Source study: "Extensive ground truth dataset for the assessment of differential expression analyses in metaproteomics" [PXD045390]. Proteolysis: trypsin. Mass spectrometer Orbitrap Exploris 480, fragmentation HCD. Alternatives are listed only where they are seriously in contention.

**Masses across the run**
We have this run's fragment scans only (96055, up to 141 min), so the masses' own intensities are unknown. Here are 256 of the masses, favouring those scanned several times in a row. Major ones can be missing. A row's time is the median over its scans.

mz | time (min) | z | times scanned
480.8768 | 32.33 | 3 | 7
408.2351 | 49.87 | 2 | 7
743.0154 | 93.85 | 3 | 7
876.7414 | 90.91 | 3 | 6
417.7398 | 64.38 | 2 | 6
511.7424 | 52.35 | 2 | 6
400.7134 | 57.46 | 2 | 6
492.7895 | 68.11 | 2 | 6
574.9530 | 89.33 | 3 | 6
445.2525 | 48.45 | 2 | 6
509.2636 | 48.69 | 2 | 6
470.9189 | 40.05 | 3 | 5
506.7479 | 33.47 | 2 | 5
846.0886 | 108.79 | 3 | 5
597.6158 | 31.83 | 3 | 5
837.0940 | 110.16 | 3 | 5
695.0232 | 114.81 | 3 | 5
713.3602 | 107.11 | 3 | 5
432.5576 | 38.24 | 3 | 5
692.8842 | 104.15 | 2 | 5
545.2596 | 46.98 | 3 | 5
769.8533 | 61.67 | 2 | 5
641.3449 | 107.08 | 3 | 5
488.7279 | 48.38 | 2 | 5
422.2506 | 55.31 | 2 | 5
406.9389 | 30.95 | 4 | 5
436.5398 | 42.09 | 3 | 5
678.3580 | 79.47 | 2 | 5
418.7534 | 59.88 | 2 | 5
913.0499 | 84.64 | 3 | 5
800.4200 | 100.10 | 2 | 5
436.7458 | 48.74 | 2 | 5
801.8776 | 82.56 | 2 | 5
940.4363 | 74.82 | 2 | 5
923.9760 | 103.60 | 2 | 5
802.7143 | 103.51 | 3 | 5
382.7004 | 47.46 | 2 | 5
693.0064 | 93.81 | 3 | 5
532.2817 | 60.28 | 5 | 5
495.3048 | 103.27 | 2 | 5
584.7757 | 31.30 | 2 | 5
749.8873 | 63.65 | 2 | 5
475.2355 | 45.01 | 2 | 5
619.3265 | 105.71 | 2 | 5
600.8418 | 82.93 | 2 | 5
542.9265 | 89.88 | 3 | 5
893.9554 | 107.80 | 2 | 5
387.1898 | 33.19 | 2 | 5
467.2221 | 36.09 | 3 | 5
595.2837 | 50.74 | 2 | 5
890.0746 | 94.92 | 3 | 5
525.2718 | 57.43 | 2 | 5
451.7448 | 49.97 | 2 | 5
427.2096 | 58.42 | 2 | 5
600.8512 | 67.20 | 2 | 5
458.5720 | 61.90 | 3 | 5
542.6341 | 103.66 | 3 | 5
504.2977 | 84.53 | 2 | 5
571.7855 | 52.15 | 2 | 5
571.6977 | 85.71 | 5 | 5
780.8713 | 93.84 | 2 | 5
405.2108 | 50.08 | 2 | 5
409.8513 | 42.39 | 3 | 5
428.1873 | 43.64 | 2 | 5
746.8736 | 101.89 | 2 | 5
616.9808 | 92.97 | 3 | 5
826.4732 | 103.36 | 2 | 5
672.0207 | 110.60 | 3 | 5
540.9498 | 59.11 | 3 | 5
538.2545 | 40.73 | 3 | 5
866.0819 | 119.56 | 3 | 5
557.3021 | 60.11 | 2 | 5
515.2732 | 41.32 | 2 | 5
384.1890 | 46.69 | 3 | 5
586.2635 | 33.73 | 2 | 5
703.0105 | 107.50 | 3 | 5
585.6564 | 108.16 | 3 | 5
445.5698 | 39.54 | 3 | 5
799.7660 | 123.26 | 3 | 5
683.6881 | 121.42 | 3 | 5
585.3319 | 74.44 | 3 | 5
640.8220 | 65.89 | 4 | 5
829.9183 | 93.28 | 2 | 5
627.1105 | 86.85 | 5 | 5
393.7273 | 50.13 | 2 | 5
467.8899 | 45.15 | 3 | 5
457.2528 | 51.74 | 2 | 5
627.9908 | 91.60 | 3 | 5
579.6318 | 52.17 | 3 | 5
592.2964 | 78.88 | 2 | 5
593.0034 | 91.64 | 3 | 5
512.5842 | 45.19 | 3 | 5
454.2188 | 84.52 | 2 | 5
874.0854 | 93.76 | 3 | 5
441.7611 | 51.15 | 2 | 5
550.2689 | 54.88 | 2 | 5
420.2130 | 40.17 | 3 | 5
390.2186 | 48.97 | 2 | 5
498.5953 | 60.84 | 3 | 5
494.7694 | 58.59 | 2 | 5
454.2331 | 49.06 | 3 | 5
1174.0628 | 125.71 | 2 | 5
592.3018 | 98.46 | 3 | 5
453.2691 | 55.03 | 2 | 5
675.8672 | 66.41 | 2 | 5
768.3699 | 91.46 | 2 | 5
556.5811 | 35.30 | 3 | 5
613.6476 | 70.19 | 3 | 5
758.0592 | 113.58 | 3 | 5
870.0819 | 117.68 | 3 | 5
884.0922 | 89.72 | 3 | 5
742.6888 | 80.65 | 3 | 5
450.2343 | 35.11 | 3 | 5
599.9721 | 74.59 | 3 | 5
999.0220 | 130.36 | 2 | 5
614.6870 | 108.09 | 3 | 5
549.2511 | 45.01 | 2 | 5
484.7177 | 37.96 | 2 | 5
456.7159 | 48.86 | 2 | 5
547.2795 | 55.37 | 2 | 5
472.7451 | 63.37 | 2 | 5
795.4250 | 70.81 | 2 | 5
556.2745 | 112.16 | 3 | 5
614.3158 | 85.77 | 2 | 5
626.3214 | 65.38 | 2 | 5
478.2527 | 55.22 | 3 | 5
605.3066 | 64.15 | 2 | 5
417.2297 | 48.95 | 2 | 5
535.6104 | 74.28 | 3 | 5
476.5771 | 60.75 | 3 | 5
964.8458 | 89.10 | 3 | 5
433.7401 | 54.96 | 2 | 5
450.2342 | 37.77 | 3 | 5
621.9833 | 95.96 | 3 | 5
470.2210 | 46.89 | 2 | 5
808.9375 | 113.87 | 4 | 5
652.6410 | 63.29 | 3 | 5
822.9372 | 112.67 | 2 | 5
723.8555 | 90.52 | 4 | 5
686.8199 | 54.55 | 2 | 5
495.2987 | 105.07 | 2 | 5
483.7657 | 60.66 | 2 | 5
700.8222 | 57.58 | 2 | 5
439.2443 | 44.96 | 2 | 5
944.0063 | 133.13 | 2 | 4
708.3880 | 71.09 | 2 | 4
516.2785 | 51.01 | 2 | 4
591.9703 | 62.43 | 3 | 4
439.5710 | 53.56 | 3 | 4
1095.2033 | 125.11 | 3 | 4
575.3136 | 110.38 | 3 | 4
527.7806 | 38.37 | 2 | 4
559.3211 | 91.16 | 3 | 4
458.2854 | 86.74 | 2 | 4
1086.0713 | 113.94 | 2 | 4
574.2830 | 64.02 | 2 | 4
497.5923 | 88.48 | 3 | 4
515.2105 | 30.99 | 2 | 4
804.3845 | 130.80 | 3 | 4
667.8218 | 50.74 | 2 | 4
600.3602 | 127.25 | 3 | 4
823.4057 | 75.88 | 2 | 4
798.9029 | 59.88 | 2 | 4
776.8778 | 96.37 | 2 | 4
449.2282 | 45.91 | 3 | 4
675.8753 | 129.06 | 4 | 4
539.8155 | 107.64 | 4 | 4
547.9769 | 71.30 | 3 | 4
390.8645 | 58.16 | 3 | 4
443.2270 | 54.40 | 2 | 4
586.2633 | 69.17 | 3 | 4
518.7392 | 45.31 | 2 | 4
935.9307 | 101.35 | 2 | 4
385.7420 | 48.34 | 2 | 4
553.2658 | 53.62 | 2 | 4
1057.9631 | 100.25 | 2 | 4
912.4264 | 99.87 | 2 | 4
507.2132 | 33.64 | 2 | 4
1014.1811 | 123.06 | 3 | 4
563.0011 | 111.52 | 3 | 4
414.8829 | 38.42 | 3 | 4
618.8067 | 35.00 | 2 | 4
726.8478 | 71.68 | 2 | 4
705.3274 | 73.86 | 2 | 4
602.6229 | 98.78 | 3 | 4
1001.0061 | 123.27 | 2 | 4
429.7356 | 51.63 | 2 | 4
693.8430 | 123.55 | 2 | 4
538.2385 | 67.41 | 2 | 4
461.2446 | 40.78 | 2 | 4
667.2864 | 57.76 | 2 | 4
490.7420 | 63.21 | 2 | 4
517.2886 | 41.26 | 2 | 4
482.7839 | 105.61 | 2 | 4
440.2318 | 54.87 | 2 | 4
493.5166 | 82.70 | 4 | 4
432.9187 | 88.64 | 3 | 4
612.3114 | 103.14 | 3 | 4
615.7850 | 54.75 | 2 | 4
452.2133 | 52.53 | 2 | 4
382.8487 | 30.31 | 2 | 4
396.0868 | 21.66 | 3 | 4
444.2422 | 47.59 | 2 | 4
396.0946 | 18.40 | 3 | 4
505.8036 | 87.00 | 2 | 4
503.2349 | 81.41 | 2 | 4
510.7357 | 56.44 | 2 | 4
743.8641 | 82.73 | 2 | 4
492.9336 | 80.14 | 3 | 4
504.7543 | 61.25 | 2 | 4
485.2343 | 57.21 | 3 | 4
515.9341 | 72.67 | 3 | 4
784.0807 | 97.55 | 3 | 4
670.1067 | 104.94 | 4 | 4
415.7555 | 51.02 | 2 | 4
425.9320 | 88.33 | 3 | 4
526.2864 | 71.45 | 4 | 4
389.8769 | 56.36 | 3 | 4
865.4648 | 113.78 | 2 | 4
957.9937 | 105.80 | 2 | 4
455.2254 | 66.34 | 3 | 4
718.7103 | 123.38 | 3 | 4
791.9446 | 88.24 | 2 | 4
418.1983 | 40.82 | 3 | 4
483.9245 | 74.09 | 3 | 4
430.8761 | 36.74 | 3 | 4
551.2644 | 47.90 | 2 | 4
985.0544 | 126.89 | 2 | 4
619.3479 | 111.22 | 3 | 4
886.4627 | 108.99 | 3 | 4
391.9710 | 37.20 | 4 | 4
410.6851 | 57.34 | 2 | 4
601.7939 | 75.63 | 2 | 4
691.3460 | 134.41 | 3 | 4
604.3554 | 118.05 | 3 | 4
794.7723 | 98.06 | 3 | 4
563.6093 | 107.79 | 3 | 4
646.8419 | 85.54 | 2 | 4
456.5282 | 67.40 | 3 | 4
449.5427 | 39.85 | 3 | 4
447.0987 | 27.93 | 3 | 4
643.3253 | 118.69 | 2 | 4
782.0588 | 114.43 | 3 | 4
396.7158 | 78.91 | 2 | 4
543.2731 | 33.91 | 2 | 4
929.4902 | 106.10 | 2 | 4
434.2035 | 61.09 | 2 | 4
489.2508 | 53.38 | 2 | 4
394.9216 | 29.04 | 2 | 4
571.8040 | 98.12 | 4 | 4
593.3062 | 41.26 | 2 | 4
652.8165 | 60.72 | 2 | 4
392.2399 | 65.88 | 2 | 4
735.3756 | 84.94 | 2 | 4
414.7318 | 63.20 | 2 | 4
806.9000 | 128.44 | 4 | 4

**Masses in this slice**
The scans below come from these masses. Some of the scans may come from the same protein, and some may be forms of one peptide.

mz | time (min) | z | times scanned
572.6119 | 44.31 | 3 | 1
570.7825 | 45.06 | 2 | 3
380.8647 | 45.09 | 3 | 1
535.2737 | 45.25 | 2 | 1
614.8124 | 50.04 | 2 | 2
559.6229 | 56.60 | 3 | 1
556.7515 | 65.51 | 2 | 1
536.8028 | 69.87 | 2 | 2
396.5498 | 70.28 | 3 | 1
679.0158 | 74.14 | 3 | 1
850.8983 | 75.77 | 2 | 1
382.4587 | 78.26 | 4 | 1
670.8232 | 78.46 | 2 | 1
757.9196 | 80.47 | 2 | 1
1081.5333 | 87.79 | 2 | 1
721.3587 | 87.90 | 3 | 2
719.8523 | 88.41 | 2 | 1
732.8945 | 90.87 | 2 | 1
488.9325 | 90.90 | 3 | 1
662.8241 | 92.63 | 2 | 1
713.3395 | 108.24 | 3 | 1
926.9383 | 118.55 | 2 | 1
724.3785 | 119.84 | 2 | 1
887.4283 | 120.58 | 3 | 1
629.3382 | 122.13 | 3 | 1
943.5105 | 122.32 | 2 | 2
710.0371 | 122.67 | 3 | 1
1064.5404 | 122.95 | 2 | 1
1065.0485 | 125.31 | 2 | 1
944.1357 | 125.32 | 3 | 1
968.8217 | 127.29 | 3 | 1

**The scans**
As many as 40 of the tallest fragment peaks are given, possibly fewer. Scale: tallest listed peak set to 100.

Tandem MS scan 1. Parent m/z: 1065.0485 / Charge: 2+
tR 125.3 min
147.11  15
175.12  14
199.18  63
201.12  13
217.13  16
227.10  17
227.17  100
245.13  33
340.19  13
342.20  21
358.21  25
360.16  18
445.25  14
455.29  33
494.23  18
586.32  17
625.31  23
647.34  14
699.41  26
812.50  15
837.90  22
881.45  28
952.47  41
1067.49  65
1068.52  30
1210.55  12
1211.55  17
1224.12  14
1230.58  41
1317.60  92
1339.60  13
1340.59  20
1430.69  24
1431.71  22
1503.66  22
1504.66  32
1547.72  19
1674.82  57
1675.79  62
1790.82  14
Suggested sequence: ILLDPFLSYN(deam)ASFSGQDIK 0.98
Explained peaks:
m/z 147.11: y(1) +K
m/z 647.34: y(6)
m/z 881.45: y(8) +SF
m/z 952.47: y(9) +A
m/z 1067.49: y(10) +N(deam)
m/z 1230.58: y(11) +Y
m/z 1317.60: y(12) +S
m/z 1430.69: y(13) +L
m/z 1674.82: y(15) +PF
m/z 837.90: y(15)(2+)
m/z 227.17: b(2) +IL
m/z 455.29: b(4) +LD
m/z 699.41: b(6) +PF
m/z 812.50: b(7) +L
m/z 199.18: a(2)
m/z 201.12: internal-LS
m/z 217.13: internal-PF-CO
m/z 245.13: internal-PF
m/z 342.20: internal-LLD
m/z 358.21: internal-PFL
m/z 360.16: internal-DPF
m/z 445.25: internal-PFLS

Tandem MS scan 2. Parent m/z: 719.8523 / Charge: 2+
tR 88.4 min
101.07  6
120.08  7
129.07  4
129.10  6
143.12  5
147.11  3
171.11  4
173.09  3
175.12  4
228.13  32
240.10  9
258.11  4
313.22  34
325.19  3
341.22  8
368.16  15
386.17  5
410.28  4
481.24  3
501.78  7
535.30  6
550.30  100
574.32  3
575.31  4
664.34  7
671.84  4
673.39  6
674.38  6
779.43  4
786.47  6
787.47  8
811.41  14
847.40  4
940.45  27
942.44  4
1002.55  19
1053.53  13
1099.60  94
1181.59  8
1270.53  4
Suggested sequence: EQQIEFEAAAFR 0.99
Explained peaks:
m/z 175.12: y(1) +R
m/z 535.30: y(5)
m/z 664.34: y(6) +E
m/z 811.41: y(7) +F
m/z 940.45: y(8) +E
m/z 1053.53: y(9) +I
m/z 1181.59: y(10) +Q
m/z 258.11: b(2) +EQ
m/z 386.17: b(3) +Q
m/z 240.10: b(2)-H2O
m/z 368.16: b(3)-H2O
m/z 481.24: b(4)-H2O
m/z 101.07: imm Q
m/z 120.08: imm F
Apparently also in the isolation window: ATFTPHVDDGDNVIVINAEK/3 at m/z 719.03, with y(1) 147.11, b(2) 173.09, y(5) 574.32, y(6) 673.39, y(7) 786.47, b(12) 1270.53

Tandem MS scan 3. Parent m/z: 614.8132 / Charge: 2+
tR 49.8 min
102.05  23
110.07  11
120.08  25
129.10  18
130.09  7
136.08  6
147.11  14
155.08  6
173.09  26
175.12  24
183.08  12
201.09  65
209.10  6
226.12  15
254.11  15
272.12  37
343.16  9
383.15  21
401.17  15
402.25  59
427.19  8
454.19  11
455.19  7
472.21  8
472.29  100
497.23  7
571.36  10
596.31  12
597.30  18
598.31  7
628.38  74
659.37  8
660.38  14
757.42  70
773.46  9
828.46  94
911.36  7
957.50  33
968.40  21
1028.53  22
Suggested sequence: EAAEAEGVPVTR 0.99
Explained peaks:
m/z 175.12: y(1) +R
m/z 472.29: y(4) +PVT
m/z 571.36: y(5) +V
m/z 628.38: y(6) +G
m/z 757.42: y(7) +E
m/z 828.46: y(8) +A
m/z 957.50: y(9) +E
m/z 1028.53: y(10) +A
m/z 201.09: b(2) +EA
m/z 272.12: b(3) +A
m/z 401.17: b(4) +E
m/z 472.21: b(5) +A
m/z 183.08: b(2)-H2O
m/z 254.11: b(3)-H2O
m/z 383.15: b(4)-H2O
m/z 454.19: b(5)-H2O
m/z 102.05: a(1)
m/z 173.09: a(2)
m/z 343.16: internal-AAEA

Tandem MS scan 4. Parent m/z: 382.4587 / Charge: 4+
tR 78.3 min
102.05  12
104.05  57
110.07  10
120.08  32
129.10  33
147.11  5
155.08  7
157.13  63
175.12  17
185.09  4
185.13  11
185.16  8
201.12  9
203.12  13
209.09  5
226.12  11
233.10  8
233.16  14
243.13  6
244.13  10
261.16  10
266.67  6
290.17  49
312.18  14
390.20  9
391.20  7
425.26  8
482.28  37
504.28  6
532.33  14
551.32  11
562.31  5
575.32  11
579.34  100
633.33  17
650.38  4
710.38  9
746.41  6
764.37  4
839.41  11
Suggested sequence: ALDKFIEMPGIHR 0.99
Explained peaks:
m/z 175.12: y(1) +R
m/z 312.18: y(2) +H
m/z 425.26: y(3) +I
m/z 482.28: y(4) +G
m/z 579.34: y(5) +P
m/z 290.17: y(5)(2+)
m/z 710.38: y(6) +M
m/z 839.41: y(7) +E
m/z 185.13: b(2) +AL
m/z 575.32: b(5) +DKF
m/z 562.31: y(5)-NH3
m/z 157.13: a(2)
m/z 155.08: internal-PG
m/z 233.16: internal-FI-CO
m/z 243.13: internal-IE
m/z 244.13: internal-DK
m/z 261.16: internal-FI
m/z 390.20: internal-FIE
m/z 391.20: internal-DKF
m/z 504.28: internal-LDKF
m/z 102.05: imm E
m/z 104.05: imm M
m/z 110.07: imm H
m/z 120.08: imm F

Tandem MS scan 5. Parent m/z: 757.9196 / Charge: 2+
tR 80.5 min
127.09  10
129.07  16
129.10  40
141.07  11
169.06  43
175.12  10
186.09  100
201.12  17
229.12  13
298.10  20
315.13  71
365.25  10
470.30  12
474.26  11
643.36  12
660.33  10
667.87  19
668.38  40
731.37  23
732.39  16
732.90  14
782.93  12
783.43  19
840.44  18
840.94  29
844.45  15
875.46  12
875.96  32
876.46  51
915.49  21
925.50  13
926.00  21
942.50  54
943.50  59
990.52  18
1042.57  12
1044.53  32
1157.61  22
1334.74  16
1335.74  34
Suggested sequence: VEKLEALAADLGER picked at isotope +1 0.90
Explained peaks:
m/z 175.12: y(1) +R
m/z 474.26: y(4) +LGE
m/z 660.33: y(6) +AD
m/z 731.37: y(7) +A
m/z 844.45: y(8) +L
m/z 915.49: y(9) +A
m/z 1044.53: y(10) +E
m/z 1157.61: y(11) +L
m/z 643.36: y(12)(2+) +K
m/z 229.12: b(2) +VE
m/z 470.30: b(4) +KL
m/z 201.12: a(2)

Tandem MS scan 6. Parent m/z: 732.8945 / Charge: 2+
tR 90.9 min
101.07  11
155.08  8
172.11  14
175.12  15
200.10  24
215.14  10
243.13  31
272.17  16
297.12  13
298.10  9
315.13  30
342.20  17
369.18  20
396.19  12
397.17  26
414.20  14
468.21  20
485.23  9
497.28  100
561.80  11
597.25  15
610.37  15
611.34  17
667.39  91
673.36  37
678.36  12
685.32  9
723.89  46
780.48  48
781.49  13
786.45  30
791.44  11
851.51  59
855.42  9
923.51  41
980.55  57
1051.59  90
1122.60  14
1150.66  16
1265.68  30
Suggested sequence: QADVAEALGIPQPR 0.99
Explained peaks:
m/z 175.12: y(1) +R
m/z 272.17: y(2) +P
m/z 497.28: y(4) +PQ
m/z 610.37: y(5) +I
m/z 667.39: y(6) +G
m/z 780.48: y(7) +L
m/z 851.51: y(8) +A
m/z 980.55: y(9) +E
m/z 1051.59: y(10) +A
m/z 1150.66: y(11) +V
m/z 1265.68: y(12) +D
m/z 200.10: b(2) +QA
m/z 315.13: b(3) +D
m/z 414.20: b(4) +V
m/z 485.23: b(5) +A
m/z 685.32: b(7) +EA
m/z 855.42: b(9) +LG
m/z 297.12: b(3)-H2O
m/z 298.10: b(3)-NH3
m/z 396.19: b(4)-H2O
m/z 397.17: b(4)-NH3
m/z 468.21: b(5)-NH3
m/z 597.25: b(6)-NH3
m/z 101.07: a(1)
m/z 172.11: a(2)
m/z 723.89: precursor-H2O(2+)

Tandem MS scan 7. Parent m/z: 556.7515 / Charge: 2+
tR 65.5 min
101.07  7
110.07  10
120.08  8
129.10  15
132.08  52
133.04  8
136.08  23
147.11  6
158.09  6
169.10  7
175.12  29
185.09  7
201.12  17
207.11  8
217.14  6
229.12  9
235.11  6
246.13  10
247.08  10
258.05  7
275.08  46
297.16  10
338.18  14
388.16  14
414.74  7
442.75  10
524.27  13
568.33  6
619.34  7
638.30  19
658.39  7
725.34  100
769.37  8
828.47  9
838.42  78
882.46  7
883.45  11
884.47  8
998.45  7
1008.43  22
Suggested sequence: NC(cam)LSNWYR 0.99
Explained peaks:
m/z 175.12: y(1) +R
m/z 338.18: y(2) +Y
m/z 524.27: y(3) +W
m/z 638.30: y(4) +N
m/z 725.34: y(5) +S
m/z 838.42: y(6) +L
m/z 998.45: y(7) +C(cam)
m/z 275.08: b(2) +NC(cam)
m/z 388.16: b(3) +L
m/z 158.09: y(1)-NH3
m/z 258.05: b(2)-NH3
m/z 247.08: a(2)
m/z 201.12: internal-LS
m/z 133.04: imm C(cam)
m/z 136.08: imm Y

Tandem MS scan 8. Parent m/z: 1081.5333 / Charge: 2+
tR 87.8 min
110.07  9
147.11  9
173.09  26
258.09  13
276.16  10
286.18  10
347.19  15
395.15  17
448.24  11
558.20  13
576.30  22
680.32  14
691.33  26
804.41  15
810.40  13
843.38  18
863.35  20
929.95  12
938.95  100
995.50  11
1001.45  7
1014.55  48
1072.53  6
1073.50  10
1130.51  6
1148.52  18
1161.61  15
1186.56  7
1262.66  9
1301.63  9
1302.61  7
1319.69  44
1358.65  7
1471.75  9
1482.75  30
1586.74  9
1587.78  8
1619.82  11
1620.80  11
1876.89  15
Suggested sequence: TAIPC(cam)HYGTFPIIDQTAEK 0.99
Explained peaks:
m/z 147.11: y(1) +K
m/z 276.16: y(2) +E
m/z 347.19: y(3) +A
m/z 448.24: y(4) +T
m/z 576.30: y(5) +Q
m/z 691.33: y(6) +D
m/z 804.41: y(7) +I
m/z 1014.55: y(9) +PI
m/z 1161.61: y(10) +F
m/z 1262.66: y(11) +T
m/z 1319.69: y(12) +G
m/z 1482.75: y(13) +Y
m/z 1619.82: y(14) +H
m/z 810.40: y(14)(2+)
m/z 1876.89: y(16) +PC(cam)
m/z 938.95: y(16)(2+)
m/z 995.50: y(17)(2+) +I
m/z 173.09: b(2) +TA
m/z 286.18: b(3) +I
m/z 680.32: b(6) +PC(cam)H
m/z 843.38: b(7) +Y
m/z 1001.45: b(9) +GT
m/z 1148.52: b(10) +F
m/z 1358.65: b(12) +PI
m/z 1471.75: b(13) +I
m/z 929.95: y(16)-H2O(2+)
m/z 1130.51: b(10)-H2O
m/z 1072.53: precursor-H2O(2+)
m/z 258.09: internal-PC(cam)
m/z 395.15: internal-PC(cam)H
m/z 110.07: imm H

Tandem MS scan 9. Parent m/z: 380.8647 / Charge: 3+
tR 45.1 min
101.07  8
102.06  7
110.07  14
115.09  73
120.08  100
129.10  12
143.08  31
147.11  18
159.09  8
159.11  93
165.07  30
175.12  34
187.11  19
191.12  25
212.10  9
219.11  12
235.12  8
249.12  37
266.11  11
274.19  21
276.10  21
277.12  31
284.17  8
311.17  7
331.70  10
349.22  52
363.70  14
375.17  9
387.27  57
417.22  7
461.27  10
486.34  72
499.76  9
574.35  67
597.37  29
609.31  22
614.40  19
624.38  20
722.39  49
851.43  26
Suggested sequence: AAFELNNPHK 0.99
Explained peaks:
m/z 147.11: y(1) +K
m/z 284.17: y(2) +H
m/z 191.12: y(3)(2+) +P
m/z 609.31: y(5) +NN
m/z 722.39: y(6) +L
m/z 851.43: y(7) +E
m/z 499.76: y(8)(2+) +F
m/z 143.08: b(2) +AA
m/z 129.10: y(1)-H2O
m/z 417.22: y(7)-H2O(2+)
m/z 115.09: a(2)
m/z 102.06: imm E
m/z 110.07: imm H
m/z 120.08: imm F

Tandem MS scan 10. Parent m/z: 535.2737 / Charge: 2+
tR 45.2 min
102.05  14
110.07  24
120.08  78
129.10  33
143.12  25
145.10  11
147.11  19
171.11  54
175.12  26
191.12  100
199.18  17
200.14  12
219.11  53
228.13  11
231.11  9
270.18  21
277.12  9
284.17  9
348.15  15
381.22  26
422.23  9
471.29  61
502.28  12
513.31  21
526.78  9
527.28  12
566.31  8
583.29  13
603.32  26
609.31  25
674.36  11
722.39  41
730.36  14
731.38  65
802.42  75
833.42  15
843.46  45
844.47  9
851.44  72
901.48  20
Compared with scan 9, the neutral mass is about 71.04 Da lighter. The peaks in common include that scan's y(1), y(2), y(5), y(6) and y(7).
Suggested sequence: AFELNNPHK 0.99
Explained peaks:
m/z 147.11: y(1) +K
m/z 284.17: y(2) +H
m/z 381.22: y(3) +P
m/z 609.31: y(5) +NN
m/z 722.39: y(6) +L
m/z 851.44: y(7) +E
m/z 219.11: b(2) +AF
m/z 348.15: b(3) +E
m/z 129.10: y(1)-H2O
m/z 833.42: y(7)-H2O
m/z 191.12: a(2)
m/z 200.14: internal-LN-CO
m/z 228.13: internal-LN
m/z 277.12: internal-FE
m/z 102.05: imm E
m/z 110.07: imm H
m/z 120.08: imm F

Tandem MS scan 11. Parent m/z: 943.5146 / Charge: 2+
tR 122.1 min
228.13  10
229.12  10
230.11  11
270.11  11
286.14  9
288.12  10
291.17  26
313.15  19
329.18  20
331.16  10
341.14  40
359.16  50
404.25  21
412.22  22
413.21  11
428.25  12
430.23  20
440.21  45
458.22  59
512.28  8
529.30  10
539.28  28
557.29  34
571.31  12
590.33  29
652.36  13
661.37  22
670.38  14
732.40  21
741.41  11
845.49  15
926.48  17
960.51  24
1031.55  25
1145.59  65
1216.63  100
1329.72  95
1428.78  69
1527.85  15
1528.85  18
Suggested sequence: ETGAVVLANADLAAWLGSK 0.90
Explained peaks:
m/z 291.17: y(3) +GSK
m/z 404.25: y(4) +L
m/z 590.33: y(5) +W
m/z 661.37: y(6) +A
m/z 732.40: y(7) +A
m/z 845.49: y(8) +L
m/z 960.51: y(9) +D
m/z 1031.55: y(10) +A
m/z 1145.59: y(11) +N
m/z 1216.63: y(12) +A
m/z 1329.72: y(13) +L
m/z 1428.78: y(14) +V
m/z 1527.85: y(15) +V
m/z 288.12: b(3) +ETG
m/z 359.16: b(4) +A
m/z 458.22: b(5) +V
m/z 557.29: b(6) +V
m/z 670.38: b(7) +L
m/z 741.41: b(8) +A
m/z 270.11: b(3)-H2O
m/z 341.14: b(4)-H2O
m/z 440.21: b(5)-H2O
m/z 539.28: b(6)-H2O
m/z 652.36: b(7)-H2O
m/z 331.16: a(4)
m/z 430.23: a(5)
m/z 228.13: internal-GAV
m/z 229.12: internal-DL
m/z 230.11: internal-TGA
m/z 329.18: internal-TGAV
m/z 1528.85: y(15) M+1

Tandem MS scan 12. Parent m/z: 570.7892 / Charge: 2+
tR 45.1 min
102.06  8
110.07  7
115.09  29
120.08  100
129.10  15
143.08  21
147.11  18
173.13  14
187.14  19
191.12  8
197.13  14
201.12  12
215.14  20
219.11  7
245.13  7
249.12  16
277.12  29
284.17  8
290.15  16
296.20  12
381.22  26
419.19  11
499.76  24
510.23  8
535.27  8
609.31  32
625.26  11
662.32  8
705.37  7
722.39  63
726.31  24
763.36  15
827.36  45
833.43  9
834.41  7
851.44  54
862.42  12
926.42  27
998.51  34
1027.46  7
The same neutral mass as scan 9, at another charge and at about the same time. The peaks in common include that scan's b(2), y(1), y(2), y(5), y(6), y(7) and y(8)(2+).
Suggested sequence: AAFELNNPHK 0.90
Explained peaks:
m/z 147.11: y(1) +K
m/z 284.17: y(2) +H
m/z 381.22: y(3) +P
m/z 609.31: y(5) +NN
m/z 722.39: y(6) +L
m/z 851.44: y(7) +E
m/z 998.51: y(8) +F
m/z 499.76: y(8)(2+)
m/z 535.27: y(9)(2+) +A
m/z 143.08: b(2) +AA
m/z 290.15: b(3) +F
m/z 419.19: b(4) +E
m/z 129.10: y(1)-H2O
m/z 705.37: y(6)-NH3
m/z 833.43: y(7)-H2O
m/z 834.41: y(7)-NH3
m/z 115.09: a(2)
m/z 191.12: internal-AF-CO
m/z 219.11: internal-AF
m/z 249.12: internal-FE-CO
m/z 277.12: internal-FE
m/z 102.06: imm E
m/z 110.07: imm H
m/z 120.08: imm F
Apparently also in the isolation window: LTVTTDSM(ox)TR/2 at m/z 570.78, with b(2) 215.14, y(4) 510.23, y(5) 625.26, y(6) 726.31, y(7) 827.36, y(8) 926.42, y(9) 1027.46

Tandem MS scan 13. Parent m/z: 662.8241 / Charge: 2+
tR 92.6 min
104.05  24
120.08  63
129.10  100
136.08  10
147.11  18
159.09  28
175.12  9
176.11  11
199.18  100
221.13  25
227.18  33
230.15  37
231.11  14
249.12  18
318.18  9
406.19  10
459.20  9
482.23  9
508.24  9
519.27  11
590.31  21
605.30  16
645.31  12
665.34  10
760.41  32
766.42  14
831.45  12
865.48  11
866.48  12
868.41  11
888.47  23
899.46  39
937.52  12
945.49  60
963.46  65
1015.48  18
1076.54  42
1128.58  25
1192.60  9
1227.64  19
Suggested sequence: FTMGGAVAALAC(cam)R 0.90
Explained peaks:
m/z 175.12: y(1) +R
m/z 406.19: y(3) +AC(cam)
m/z 519.27: y(4) +L
m/z 590.31: y(5) +A
m/z 760.41: y(7) +VA
m/z 831.45: y(8) +A
m/z 888.47: y(9) +G
m/z 945.49: y(10) +G
m/z 1076.54: y(11) +M
m/z 249.12: b(2) +FT
m/z 231.11: b(2)-H2O
m/z 221.13: a(2)
m/z 104.05: imm M
m/z 120.08: imm F
Apparently also in the isolation window: LLTGERPEPTFLVTKPFNPDM(ox)VK/4 at m/z 662.11, with y(1) 147.11, b(2) 227.18, y(4) 508.24, y(5) 605.30, y(8) 963.46, y(10) 1192.60

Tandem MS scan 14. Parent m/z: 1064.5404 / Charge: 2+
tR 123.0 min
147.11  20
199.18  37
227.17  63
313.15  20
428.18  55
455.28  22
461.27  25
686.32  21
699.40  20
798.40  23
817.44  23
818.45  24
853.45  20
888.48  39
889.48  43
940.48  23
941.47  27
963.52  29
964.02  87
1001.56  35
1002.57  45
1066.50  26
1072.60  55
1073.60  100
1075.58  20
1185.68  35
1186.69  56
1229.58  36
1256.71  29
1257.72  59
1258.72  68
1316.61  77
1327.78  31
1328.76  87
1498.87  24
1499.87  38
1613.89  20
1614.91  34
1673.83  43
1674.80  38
Against scan 1, the neutral mass is about 1.02 Da lighter. Recurring here: that scan's b(2), b(4), b(6) and y(1). Moved by the same mass: scan 1's y(11) to 1229.58, y(15) to 1673.83.
Suggested sequence: ILLDPFLSYNASFSGQDIK 0.90
Explained peaks:
m/z 147.11: y(1) +K
m/z 1066.50: y(10)
m/z 1229.58: y(11) +Y
m/z 1316.61: y(12) +S
m/z 1673.83: y(15) +PFL
m/z 227.17: b(2) +IL
m/z 455.28: b(4) +LD
m/z 699.40: b(6) +PF
m/z 199.18: a(2)
Apparently also in the isolation window: ISPSGADGLAALALADAAVQSVK/2 at m/z 1063.08, with y(4) 461.27, b(9) 798.40, y(8) 817.44, y(9) 888.48, y(10) 1001.56, y(11) 1072.60, y(12) 1185.68

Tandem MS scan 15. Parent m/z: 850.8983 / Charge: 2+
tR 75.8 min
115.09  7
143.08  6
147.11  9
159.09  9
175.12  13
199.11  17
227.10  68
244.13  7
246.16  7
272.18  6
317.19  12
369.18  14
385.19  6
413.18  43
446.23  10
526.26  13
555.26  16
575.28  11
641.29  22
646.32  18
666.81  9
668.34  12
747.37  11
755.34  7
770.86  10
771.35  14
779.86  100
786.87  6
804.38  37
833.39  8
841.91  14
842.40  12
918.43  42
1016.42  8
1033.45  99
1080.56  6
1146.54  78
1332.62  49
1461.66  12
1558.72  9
Suggested sequence: AAPEWLDNGTAEEAAR 0.99
Explained peaks:
m/z 175.12: y(1) +R
m/z 246.16: y(2) +A
m/z 317.19: y(3) +A
m/z 446.23: y(4) +E
m/z 575.28: y(5) +E
m/z 646.32: y(6) +A
m/z 747.37: y(7) +T
m/z 804.38: y(8) +G
m/z 918.43: y(9) +N
m/z 1033.45: y(10) +D
m/z 1146.54: y(11) +L
m/z 1332.62: y(12) +W
m/z 666.81: y(12)(2+)
m/z 1461.66: y(13) +E
m/z 1558.72: y(14) +P
m/z 779.86: y(14)(2+)
m/z 143.08: b(2) +AA
m/z 369.18: b(4) +PE
m/z 555.26: b(5) +W
m/z 668.34: b(6) +L
m/z 1016.42: y(10)-NH3
m/z 770.86: y(14)-H2O(2+)
m/z 771.35: y(14)-NH3(2+)
m/z 115.09: a(2)
m/z 199.11: internal-PE-CO
m/z 227.10: internal-PE
m/z 413.18: internal-PEW
m/z 526.26: internal-PEWL
m/z 641.29: internal-PEWLD
m/z 159.09: imm W

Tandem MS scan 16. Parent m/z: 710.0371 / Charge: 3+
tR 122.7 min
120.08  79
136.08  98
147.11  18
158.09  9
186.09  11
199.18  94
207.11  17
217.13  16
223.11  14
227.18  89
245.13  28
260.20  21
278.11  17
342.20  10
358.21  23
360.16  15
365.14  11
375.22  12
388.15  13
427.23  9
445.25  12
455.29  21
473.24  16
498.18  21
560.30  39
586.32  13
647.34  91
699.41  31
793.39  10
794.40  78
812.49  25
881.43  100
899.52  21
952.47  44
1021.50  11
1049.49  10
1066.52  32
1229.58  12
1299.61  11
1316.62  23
The same neutral mass as scan 14, in a different charge state and at about the same time. The peaks in common include that scan's b(2), b(4), b(6), y(1), y(10), y(11) and y(12).
Suggested sequence: ILLDPFLSYNASFSGQDIK 0.99
Explained peaks:
m/z 147.11: y(1) +K
m/z 260.20: y(2) +I
m/z 375.22: y(3) +D
m/z 560.30: y(5) +GQ
m/z 647.34: y(6) +S
m/z 794.40: y(7) +F
m/z 881.43: y(8) +S
m/z 952.47: y(9) +A
m/z 1066.52: y(10) +N
m/z 1229.58: y(11) +Y
m/z 1316.62: y(12) +S
m/z 227.18: b(2) +IL
m/z 455.29: b(4) +LD
m/z 699.41: b(6) +PF
m/z 812.49: b(7) +L
m/z 899.52: b(8) +S
m/z 1049.49: y(10)-NH3
m/z 199.18: a(2)
m/z 158.09: internal-NA-CO
m/z 186.09: internal-NA
m/z 217.13: internal-PF-CO
m/z 245.13: internal-PF
m/z 278.11: internal-YN
m/z 342.20: internal-LLD
m/z 358.21: internal-PFL
m/z 360.16: internal-DPF
m/z 365.14: internal-SYN
m/z 388.15: internal-SGQD
m/z 445.25: internal-PFLS
m/z 473.24: internal-LDPF
m/z 120.08: imm F
m/z 136.08: imm Y

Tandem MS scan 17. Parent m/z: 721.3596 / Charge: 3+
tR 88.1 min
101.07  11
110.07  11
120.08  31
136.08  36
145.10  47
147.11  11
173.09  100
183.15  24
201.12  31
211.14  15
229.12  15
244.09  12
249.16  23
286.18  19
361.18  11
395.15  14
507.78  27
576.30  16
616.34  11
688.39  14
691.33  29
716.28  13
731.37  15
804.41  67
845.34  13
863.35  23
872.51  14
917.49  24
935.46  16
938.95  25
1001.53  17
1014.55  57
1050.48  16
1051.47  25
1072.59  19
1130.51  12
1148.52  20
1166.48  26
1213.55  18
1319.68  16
Same neutral mass as scan 8, at another charge and at about the same time. The peaks in common include that scan's b(10), y(1), y(5), y(6), y(7), y(9), y(12) and y(16)(2+).
Suggested sequence: TAIPC(cam)HYGTFPIIDQTAEK 0.99
Explained peaks:
m/z 147.11: y(1) +K
m/z 576.30: y(5)
m/z 691.33: y(6) +D
m/z 804.41: y(7) +I
m/z 917.49: y(8) +I
m/z 1014.55: y(9) +P
m/z 507.78: y(9)(2+)
m/z 1319.68: y(12) +GTF
m/z 938.95: y(16)(2+)
m/z 173.09: b(2) +TA
m/z 286.18: b(3) +I
m/z 1148.52: b(10)
m/z 1130.51: b(10)-H2O
m/z 145.10: a(2)
m/z 183.15: internal-IP-CO
m/z 211.14: internal-IP
m/z 244.09: internal-DQ
m/z 395.15: internal-PC(cam)H
m/z 716.28: internal-PC(cam)HYGT
m/z 101.07: imm Q
m/z 110.07: imm H
m/z 120.08: imm F
m/z 136.08: imm Y
Apparently also in the isolation window: EVYDGFDAAIGER/2 at m/z 721.33, with b(2) 229.12, y(3) 361.18, y(6) 616.34, y(7) 731.37, y(9) 935.46, y(10) 1050.48, y(11) 1213.55

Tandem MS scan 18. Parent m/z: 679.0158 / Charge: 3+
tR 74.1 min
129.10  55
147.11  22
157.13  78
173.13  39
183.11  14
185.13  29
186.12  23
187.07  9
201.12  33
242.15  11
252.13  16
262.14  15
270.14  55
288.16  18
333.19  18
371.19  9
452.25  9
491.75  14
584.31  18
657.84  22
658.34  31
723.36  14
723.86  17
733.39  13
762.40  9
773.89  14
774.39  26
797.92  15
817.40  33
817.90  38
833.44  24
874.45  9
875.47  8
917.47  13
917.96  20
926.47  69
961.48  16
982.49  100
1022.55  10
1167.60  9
Suggested sequence: no peptide assigned

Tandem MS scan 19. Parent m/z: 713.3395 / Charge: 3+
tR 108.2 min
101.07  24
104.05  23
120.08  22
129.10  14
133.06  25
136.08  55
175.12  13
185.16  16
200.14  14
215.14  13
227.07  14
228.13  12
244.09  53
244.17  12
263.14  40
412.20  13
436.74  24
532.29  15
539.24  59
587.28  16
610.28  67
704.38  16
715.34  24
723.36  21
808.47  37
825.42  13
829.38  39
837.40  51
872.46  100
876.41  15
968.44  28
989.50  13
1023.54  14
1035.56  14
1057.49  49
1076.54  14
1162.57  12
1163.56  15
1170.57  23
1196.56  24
Suggested sequence: ERSDVQNIDLMNLAGFC(cam)R 0.99
Explained peaks:
m/z 175.12: y(1) +R
m/z 539.24: y(4) +GFC(cam)
m/z 610.28: y(5) +A
m/z 723.36: y(6) +L
m/z 837.40: y(7) +N
m/z 968.44: y(8) +M
m/z 1196.56: y(10) +DL
m/z 587.28: b(5)
m/z 715.34: b(6) +Q
m/z 829.38: b(7) +N
m/z 1057.49: b(9) +ID
m/z 1170.57: b(10) +L
m/z 200.14: internal-VQ-CO
m/z 228.13: internal-VQ
m/z 101.07: imm Q
m/z 104.05: imm M
m/z 120.08: imm F

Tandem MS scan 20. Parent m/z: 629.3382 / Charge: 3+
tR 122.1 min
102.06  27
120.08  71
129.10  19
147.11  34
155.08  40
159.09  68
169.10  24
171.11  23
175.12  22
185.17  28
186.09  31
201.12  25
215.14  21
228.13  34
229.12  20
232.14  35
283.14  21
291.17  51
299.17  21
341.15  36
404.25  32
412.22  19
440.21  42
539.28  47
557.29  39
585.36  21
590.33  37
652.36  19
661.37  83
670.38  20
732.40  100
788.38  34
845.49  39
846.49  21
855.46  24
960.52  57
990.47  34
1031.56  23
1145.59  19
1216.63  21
The same neutral mass as scan 11, at another charge and at about the same time. Shared peaks include scan 11's y(5), y(6), y(7), y(8), y(9), y(10), y(11) and y(12).
Suggested sequence: ETGAVVLANADLAAWLGSK 0.99
Explained peaks:
m/z 147.11: y(1) +K
m/z 291.17: y(3) +GS
m/z 404.25: y(4) +L
m/z 590.33: y(5) +W
m/z 661.37: y(6) +A
m/z 732.40: y(7) +A
m/z 845.49: y(8) +L
m/z 960.52: y(9) +D
m/z 1031.56: y(10) +A
m/z 1145.59: y(11) +N
m/z 1216.63: y(12) +A
m/z 557.29: b(6)
m/z 670.38: b(7) +L
m/z 855.46: b(9) +AN
m/z 129.10: y(1)-H2O
m/z 341.15: b(4)-H2O
m/z 440.21: b(5)-H2O
m/z 539.28: b(6)-H2O
m/z 652.36: b(7)-H2O
m/z 102.06: a(1)
m/z 171.11: internal-AV
m/z 186.09: internal-AN
m/z 201.12: internal-DL-CO
m/z 228.13: internal-GAV
m/z 229.12: internal-DL
m/z 299.17: internal-LAN
m/z 159.09: imm W

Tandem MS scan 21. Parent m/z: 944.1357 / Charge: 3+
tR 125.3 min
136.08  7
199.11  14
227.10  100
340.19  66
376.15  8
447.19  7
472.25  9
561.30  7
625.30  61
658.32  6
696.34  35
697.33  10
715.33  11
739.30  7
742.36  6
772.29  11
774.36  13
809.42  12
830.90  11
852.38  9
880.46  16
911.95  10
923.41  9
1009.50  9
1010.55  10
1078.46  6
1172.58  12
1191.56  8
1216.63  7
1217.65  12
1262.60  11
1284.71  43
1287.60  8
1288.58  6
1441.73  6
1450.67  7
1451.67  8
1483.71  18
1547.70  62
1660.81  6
Suggested sequence: MADGGPDQPFTTQTVPTLEQVLETVR 0.45
Explained peaks:
m/z 1284.71: y(11)
m/z 772.29: b(8)

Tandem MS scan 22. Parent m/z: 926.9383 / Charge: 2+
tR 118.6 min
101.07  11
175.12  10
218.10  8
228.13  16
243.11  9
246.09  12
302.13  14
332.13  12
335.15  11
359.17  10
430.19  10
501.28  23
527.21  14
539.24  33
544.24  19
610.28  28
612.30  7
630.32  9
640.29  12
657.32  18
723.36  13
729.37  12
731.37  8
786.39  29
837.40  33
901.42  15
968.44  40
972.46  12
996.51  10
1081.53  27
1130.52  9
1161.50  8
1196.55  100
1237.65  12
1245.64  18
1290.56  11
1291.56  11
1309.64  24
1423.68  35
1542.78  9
Against scan 19, the neutral mass is about 285.13 Da lighter. The peaks in common include scan 19's y(1), y(4), y(5), y(6), y(7), y(8) and y(10). Shifted by that mass: scan 19's b(5) to 302.13 (b(3) here), b(6) to 430.19 (b(4) here), b(7) to 544.24 (b(5) here).
Suggested sequence: SDVQNIDLMNLAGFC(cam)R 0.99
Explained peaks:
m/z 175.12: y(1) +R
m/z 335.15: y(2) +C(cam)
m/z 539.24: y(4) +GF
m/z 610.28: y(5) +A
m/z 723.36: y(6) +L
m/z 837.40: y(7) +N
m/z 968.44: y(8) +M
m/z 1081.53: y(9) +L
m/z 1196.55: y(10) +D
m/z 1309.64: y(11) +I
m/z 1423.68: y(12) +N
m/z 302.13: b(3) +SDV
m/z 430.19: b(4) +Q
m/z 544.24: b(5) +N
m/z 657.32: b(6) +I
m/z 1130.52: b(10)
m/z 527.21: b(5)-NH3
m/z 640.29: b(6)-NH3
m/z 228.13: internal-VQ
m/z 243.11: internal-QN
m/z 101.07: imm Q
Apparently also in the isolation window: NMITGAAQMDGAILVC(cam)SAADGPMPQTR/3 at m/z 926.10, with b(2) 246.09, b(3) 359.17, y(4) 501.28, y(6) 729.37, y(7) 786.39, y(8) 901.42, y(9) 972.46, b(12) 1161.50, y(12) 1290.56

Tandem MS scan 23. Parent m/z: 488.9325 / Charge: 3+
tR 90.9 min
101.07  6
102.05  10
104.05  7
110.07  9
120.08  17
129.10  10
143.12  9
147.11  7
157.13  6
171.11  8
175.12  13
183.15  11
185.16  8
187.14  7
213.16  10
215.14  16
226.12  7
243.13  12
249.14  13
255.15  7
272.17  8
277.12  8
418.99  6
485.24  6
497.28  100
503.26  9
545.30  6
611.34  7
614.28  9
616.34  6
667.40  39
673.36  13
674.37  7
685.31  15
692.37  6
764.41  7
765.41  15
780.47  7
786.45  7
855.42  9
The same neutral mass as scan 6, in a different charge state and at about the same time. Shared peaks include that scan's b(5), b(7), b(9), y(1), y(2), y(4), y(6) and y(7).
Suggested sequence: QADVAEALGIPQPR 0.99
Explained peaks:
m/z 175.12: y(1) +R
m/z 272.17: y(2) +P
m/z 497.28: y(4) +PQ
m/z 249.14: y(4)(2+)
m/z 667.40: y(6) +GI
m/z 780.47: y(7) +L
m/z 485.24: b(5)
m/z 614.28: b(6) +E
m/z 685.31: b(7) +A
m/z 855.42: b(9) +LG
m/z 255.15: y(2)-NH3
m/z 101.07: a(1)
m/z 143.12: internal-VA-CO
m/z 171.11: internal-VA
m/z 226.12: internal-PQ
m/z 102.05: imm E

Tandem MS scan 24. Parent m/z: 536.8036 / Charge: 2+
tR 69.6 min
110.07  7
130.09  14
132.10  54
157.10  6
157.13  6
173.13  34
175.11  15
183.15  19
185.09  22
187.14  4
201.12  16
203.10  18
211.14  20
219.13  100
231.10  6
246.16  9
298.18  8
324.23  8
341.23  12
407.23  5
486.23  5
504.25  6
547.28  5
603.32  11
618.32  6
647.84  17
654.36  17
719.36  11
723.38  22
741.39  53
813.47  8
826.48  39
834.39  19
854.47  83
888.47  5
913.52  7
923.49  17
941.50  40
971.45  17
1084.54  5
Suggested sequence: AIRPSESLSI 0.99
Explained peaks:
m/z 132.10: y(1) +I
m/z 219.13: y(2) +S
m/z 888.47: y(8)
m/z 341.23: b(3) +AIR
m/z 654.36: b(6) +PSE
m/z 741.39: b(7) +S
m/z 854.47: b(8) +L
m/z 941.50: b(9) +S
m/z 201.12: y(2)-H2O
m/z 723.38: b(7)-H2O
m/z 923.49: b(9)-H2O
m/z 157.13: a(2)
m/z 826.48: a(8)
m/z 157.10: internal-PS-CO
m/z 185.09: internal-PS
Apparently also in the isolation window: TTLPLLHDTAATEAR/3 at m/z 537.29, with b(2) 203.10, y(2) 246.16, y(5) 547.28, y(6) 618.32, y(7) 719.36, y(8) 834.39, y(9) 971.45, y(10) 1084.54

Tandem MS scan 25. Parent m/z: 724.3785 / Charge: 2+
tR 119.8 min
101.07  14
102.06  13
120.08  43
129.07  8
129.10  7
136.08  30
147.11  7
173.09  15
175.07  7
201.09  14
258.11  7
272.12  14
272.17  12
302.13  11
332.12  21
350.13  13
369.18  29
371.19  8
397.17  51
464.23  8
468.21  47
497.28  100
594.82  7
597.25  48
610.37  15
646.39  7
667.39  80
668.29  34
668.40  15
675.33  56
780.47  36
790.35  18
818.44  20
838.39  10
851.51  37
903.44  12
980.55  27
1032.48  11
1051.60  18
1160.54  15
Compared with scan 6, this peptide measures about 17.03 Da lighter. Recurring here: that scan's y(2), y(4), y(5), y(6), y(7), y(8), y(9) and y(10). Shifted by that mass: that scan's b(4) to 397.17, b(5) to 468.21, b(7) to 668.29, b(9) to 838.39.
Suggested sequence: (pyro)-QADVAEALGIPQPR 0.99
Explained peaks:
m/z 272.17: y(2) +PR
m/z 497.28: y(4) +PQ
m/z 610.37: y(5) +I
m/z 667.39: y(6) +G
m/z 780.47: y(7) +L
m/z 851.51: y(8) +A
m/z 980.55: y(9) +E
m/z 1051.60: y(10) +A
m/z 397.17: b(4)
m/z 468.21: b(5) +A
m/z 597.25: b(6) +E
m/z 668.29: b(7) +A
m/z 838.39: b(9) +LG
m/z 369.18: a(4)
m/z 173.09: internal-AE-CO
m/z 201.09: internal-AE
m/z 272.12: internal-AEA
m/z 371.19: internal-VAEA
m/z 101.07: imm Q
m/z 102.06: imm E
Apparently also in the isolation window: DSFLEQYQGAELDPNWMK/3 at m/z 724.33, with y(1) 147.11, b(3) 350.13, y(3) 464.23, y(5) 675.33, y(6) 790.35, y(7) 903.44, y(8) 1032.48, y(10) 1160.54

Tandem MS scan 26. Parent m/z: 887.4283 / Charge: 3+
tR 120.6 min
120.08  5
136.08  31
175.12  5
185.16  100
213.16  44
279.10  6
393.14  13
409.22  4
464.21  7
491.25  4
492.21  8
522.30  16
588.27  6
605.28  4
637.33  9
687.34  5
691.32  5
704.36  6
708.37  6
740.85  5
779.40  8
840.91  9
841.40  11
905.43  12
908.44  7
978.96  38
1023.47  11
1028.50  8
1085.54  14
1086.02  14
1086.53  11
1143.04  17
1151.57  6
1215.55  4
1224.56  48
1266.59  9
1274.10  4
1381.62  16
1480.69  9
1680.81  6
Suggested sequence: LVYDNVFESLVDDKDEAADLSFR 0.99
Explained peaks:
m/z 175.12: y(1) +R
m/z 409.22: y(3) +SF
m/z 522.30: y(4) +L
m/z 637.33: y(5) +D
m/z 708.37: y(6) +A
m/z 779.40: y(7) +A
m/z 908.44: y(8) +E
m/z 1023.47: y(9) +D
m/z 1151.57: y(10) +K
m/z 1266.59: y(11) +D
m/z 1381.62: y(12) +D
m/z 691.32: y(12)(2+)
m/z 1480.69: y(13) +V
m/z 740.85: y(13)(2+)
m/z 1680.81: y(15) +SL
m/z 840.91: y(15)(2+)
m/z 905.43: y(16)(2+) +E
m/z 978.96: y(17)(2+) +F
m/z 1028.50: y(18)(2+) +V
m/z 1143.04: y(20)(2+) +DN
m/z 1224.56: y(21)(2+) +Y
m/z 1274.10: y(22)(2+) +V
m/z 213.16: b(2) +LV
m/z 491.25: b(4) +YD
m/z 605.28: b(5) +N
m/z 704.36: b(6) +V
m/z 1215.55: y(21)-H2O(2+)
m/z 588.27: b(5)-NH3
m/z 687.34: b(6)-NH3
m/z 185.16: a(2)
m/z 279.10: internal-YD
m/z 393.14: internal-YDN
m/z 492.21: internal-VYDN
m/z 120.08: imm F
m/z 136.08: imm Y
m/z 841.40: y(15)(2+) M+1

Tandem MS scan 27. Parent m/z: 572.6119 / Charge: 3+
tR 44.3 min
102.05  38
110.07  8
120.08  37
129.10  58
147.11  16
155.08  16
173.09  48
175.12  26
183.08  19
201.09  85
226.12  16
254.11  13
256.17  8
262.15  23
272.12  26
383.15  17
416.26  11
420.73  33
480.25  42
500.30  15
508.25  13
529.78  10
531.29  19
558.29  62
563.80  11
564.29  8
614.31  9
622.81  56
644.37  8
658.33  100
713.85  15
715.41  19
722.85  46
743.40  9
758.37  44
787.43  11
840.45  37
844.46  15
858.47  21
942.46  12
Against scan 3, this peptide measures about 487.20 Da heavier. Shared peaks include that scan's b(2), b(3) and y(1).
Suggested sequence: EAAEAEGVPVTRDESR 0.99
Explained peaks:
m/z 175.12: y(1) +R
m/z 262.15: y(2) +S
m/z 480.25: y(8)(2+)
m/z 529.78: y(9)(2+) +V
m/z 558.29: y(10)(2+) +G
m/z 622.81: y(11)(2+) +E
m/z 658.33: y(12)(2+) +A
m/z 722.85: y(13)(2+) +E
m/z 758.37: y(14)(2+) +A
m/z 201.09: b(2) +EA
m/z 272.12: b(3) +A
m/z 942.46: y(8)-NH3
m/z 713.85: y(13)-H2O(2+)
m/z 183.08: b(2)-H2O
m/z 254.11: b(3)-H2O
m/z 383.15: b(4)-H2O
m/z 102.05: a(1)
m/z 173.09: a(2)

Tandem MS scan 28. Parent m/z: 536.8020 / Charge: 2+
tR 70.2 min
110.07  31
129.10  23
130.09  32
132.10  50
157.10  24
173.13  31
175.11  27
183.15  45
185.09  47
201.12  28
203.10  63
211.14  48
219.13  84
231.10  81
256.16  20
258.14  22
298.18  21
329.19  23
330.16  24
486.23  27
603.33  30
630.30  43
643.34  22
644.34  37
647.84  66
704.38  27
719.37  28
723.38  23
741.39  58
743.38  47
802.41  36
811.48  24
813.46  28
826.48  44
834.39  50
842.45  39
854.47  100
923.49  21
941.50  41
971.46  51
The same precursor as scan 24. The peaks in common include that scan's b(7), b(8), b(9), y(1) and y(2).
Suggested sequence: AIRPSESLSI 0.90
Explained peaks:
m/z 132.10: y(1) +I
m/z 219.13: y(2) +S
m/z 741.39: b(7)
m/z 854.47: b(8) +L
m/z 941.50: b(9) +S
m/z 201.12: y(2)-H2O
m/z 723.38: b(7)-H2O
m/z 923.49: b(9)-H2O
m/z 826.48: a(8)
m/z 330.16: internal-ESL

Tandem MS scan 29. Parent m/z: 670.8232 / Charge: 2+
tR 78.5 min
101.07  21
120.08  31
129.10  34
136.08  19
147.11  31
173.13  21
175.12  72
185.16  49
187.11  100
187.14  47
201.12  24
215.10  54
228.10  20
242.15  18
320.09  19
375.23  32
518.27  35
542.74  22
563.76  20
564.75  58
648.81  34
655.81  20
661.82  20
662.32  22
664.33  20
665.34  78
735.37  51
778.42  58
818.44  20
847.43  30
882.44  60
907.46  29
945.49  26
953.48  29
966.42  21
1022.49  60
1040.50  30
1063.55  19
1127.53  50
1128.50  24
Suggested sequence: FTM(ox)GGAVAALAC(cam)R 0.60
Explained peaks:
m/z 175.12: y(1) +R
m/z 945.49: y(10)
m/z 661.82: precursor-H2O(2+)
m/z 662.32: precursor-NH3(2+)
m/z 120.08: imm F
Apparently also in the isolation window: DVSSAFAM(ox)EQIK/2 at m/z 671.32, with y(1) 147.11, b(2) 215.10, y(5) 664.33, y(6) 735.37, y(7) 882.44, y(8) 953.48, y(9) 1040.50, y(10) 1127.53

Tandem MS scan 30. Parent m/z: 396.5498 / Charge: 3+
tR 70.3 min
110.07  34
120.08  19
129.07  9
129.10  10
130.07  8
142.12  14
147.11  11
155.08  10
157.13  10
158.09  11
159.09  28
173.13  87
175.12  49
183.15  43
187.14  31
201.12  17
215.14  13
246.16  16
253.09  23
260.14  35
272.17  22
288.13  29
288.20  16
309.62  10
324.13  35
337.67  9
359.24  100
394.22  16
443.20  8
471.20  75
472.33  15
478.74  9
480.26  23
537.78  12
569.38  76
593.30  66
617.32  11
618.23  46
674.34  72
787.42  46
Suggested sequence: ITWLGHSAFR 0.99
Explained peaks:
m/z 175.12: y(1) +R
m/z 480.26: y(4) +SAF
m/z 617.32: y(5) +H
m/z 674.34: y(6) +G
m/z 337.67: y(6)(2+)
m/z 787.42: y(7) +L
m/z 394.22: y(7)(2+)
m/z 537.78: y(9)(2+) +TW
m/z 215.14: b(2) +IT
m/z 158.09: y(1)-NH3
m/z 478.74: y(8)-NH3(2+)
m/z 187.14: a(2)
m/z 443.20: internal-HSAF
m/z 110.07: imm H
m/z 120.08: imm F
m/z 159.09: imm W
Apparently also in the isolation window: DHAFM(ox)PIAIR/3 at m/z 396.21, with b(2) 253.09, y(2) 288.20, b(3) 324.13, y(3) 359.24, b(4) 471.20, y(4) 472.33, y(5) 569.38, b(5) 618.23

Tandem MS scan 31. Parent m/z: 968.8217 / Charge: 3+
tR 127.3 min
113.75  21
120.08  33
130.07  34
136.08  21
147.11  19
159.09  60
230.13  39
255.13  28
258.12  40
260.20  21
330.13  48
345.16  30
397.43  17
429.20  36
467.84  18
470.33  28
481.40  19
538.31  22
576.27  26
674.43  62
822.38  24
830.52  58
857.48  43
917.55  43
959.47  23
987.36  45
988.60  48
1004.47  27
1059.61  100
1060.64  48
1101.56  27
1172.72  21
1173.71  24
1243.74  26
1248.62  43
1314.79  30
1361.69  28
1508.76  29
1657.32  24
Suggested sequence: no confident match

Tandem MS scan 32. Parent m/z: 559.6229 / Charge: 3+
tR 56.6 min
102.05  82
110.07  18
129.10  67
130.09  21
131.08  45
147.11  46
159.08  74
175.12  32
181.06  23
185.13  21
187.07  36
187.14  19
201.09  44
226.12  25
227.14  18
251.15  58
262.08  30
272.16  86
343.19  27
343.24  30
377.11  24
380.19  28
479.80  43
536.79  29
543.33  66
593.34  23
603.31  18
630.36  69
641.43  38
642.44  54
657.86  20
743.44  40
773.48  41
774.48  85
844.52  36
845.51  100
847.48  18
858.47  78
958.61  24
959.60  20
Suggested sequence: LHELKPEPQIESGEA 0.90
Explained peaks:
m/z 251.15: b(2) +LH
m/z 380.19: b(3) +E
m/z 536.79: b(9)(2+)
m/z 593.34: b(10)(2+) +I
m/z 657.86: b(11)(2+) +E
m/z 201.09: y(2)-H2O
m/z 102.05: imm E
m/z 110.07: imm H
Apparently also in the isolation window: NM(ox)DLSPTGIR/2 at m/z 560.28, with y(1) 175.12, b(2) 262.08, b(3) 377.11, y(5) 543.33, y(6) 630.36, y(7) 743.44, y(8) 858.47

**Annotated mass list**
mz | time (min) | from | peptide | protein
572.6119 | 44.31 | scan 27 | EAAEAEGVPVTRDESR | SMc04008-like domain-containing protein (Q1MBX9)
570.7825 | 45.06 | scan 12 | AAFELNNPHK | SMc04008-like domain-containing protein (Q1MBX9)
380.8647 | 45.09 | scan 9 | AAFELNNPHK | SMc04008-like domain-containing protein (Q1MBX9)
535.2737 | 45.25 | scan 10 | AFELNNPHK | SMc04008-like domain-containing protein (Q1MBX9)
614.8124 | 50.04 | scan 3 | EAAEAEGVPVTR | SMc04008-like domain-containing protein (Q1MBX9)
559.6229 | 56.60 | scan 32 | LHELKPEPQIESGEA | Glutathione-S-transferase protein (Q1M7H1)
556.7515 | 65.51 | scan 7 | NC(cam)LSNWYR | SMc04008-like domain-containing protein (Q1MBX9)
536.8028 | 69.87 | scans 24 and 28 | AIRPSESLSI | RL2074
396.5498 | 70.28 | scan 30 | ITWLGHSAFR | RL2074 (or a close relative)
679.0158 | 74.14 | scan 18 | unknown | -
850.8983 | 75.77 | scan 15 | AAPEWLDNGTAEEAAR | Glutathione-S-transferase protein (Q1M7H1)
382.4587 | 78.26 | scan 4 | ALDKFIEMPGIHR | Glutathione-S-transferase protein (Q1M7H1)
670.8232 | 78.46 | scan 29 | FTM(ox)GGAVAALAC(cam)R (uncertain) | RL2074 (or a close relative), if the peptide is right
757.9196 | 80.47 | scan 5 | VEKLEALAADLGER picked at isotope +1 | fabG
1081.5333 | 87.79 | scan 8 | TAIPC(cam)HYGTFPIIDQTAEK | RL2074
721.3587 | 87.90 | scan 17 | TAIPC(cam)HYGTFPIIDQTAEK | RL2074
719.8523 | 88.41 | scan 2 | EQQIEFEAAAFR | SMc04008-like domain-containing protein (Q1MBX9)
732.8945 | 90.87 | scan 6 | QADVAEALGIPQPR | HTH cro/C1-type domain-containing protein (Q1M5S1)
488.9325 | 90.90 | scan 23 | QADVAEALGIPQPR | HTH cro/C1-type domain-containing protein (Q1M5S1)
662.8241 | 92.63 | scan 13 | FTMGGAVAALAC(cam)R | RL2074 (or a close relative)
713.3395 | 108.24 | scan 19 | ERSDVQNIDLMNLAGFC(cam)R | SMc04008-like domain-containing protein (Q1MBX9)
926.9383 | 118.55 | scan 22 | SDVQNIDLMNLAGFC(cam)R | SMc04008-like domain-containing protein (Q1MBX9)
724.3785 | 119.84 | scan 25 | (pyro)-QADVAEALGIPQPR | HTH cro/C1-type domain-containing protein (Q1M5S1)
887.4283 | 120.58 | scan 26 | LVYDNVFESLVDDKDEAADLSFR | HTH cro/C1-type domain-containing protein (Q1M5S1)
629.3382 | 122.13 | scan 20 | ETGAVVLANADLAAWLGSK | RL2074 (or a close relative)
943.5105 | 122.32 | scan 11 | ETGAVVLANADLAAWLGSK | RL2074 (or a close relative)
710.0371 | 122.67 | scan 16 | ILLDPFLSYNASFSGQDIK | RL2074
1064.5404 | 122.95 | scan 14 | ILLDPFLSYNASFSGQDIK | RL2074
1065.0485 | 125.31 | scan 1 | ILLDPFLSYN(deam)ASFSGQDIK | RL2074
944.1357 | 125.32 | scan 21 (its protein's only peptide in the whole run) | MADGGPDQPFTTQTVPTLEQVLETVR (only a guess) | Glycerophosphoryl diester phosphodiesterase (Q1MEK8), if the peptide is right (rests on one peptide)
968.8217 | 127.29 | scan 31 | unknown | -

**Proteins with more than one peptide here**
- Scans 1, 8, 11, 13, 14, 16, 17, 20, 24, 28 and 30: 6 peptides of UPF0173 metal-dependent hydrolase RL2074 (RL2074, Q1MHJ7, Rhizobium johnstonii). These scans cover residues 3-12, 20-38, 66-84, 174-186, 193-211 and 225-234 of its 234 residues. 3 of the peptides could also come from a close relative. Scan 29 may belong here too.
- Scans 2, 3, 7, 9, 10, 12, 19, 22 and 27: 8 peptides of SMc04008-like domain-containing protein (RL4063, Q1MBX9, Rhizobium johnstonii). These scans cover residues 7-18, 26-67 and 92-101 of its 101 residues.
- Scans 4, 15 and 32: 3 peptides of Glutathione-S-transferase protein (pRL100335, Q1M7H1, Rhizobium johnstonii). These scans cover residues 77-92 and 192-219 of its 219 residues.
- Scans 6, 23, 25 and 26: 2 peptides of HTH cro/C1-type domain-containing protein (pRL110465, Q1M5S1, Rhizobium johnstonii). These scans cover residues 4-26 and 44-57 of its 104 residues.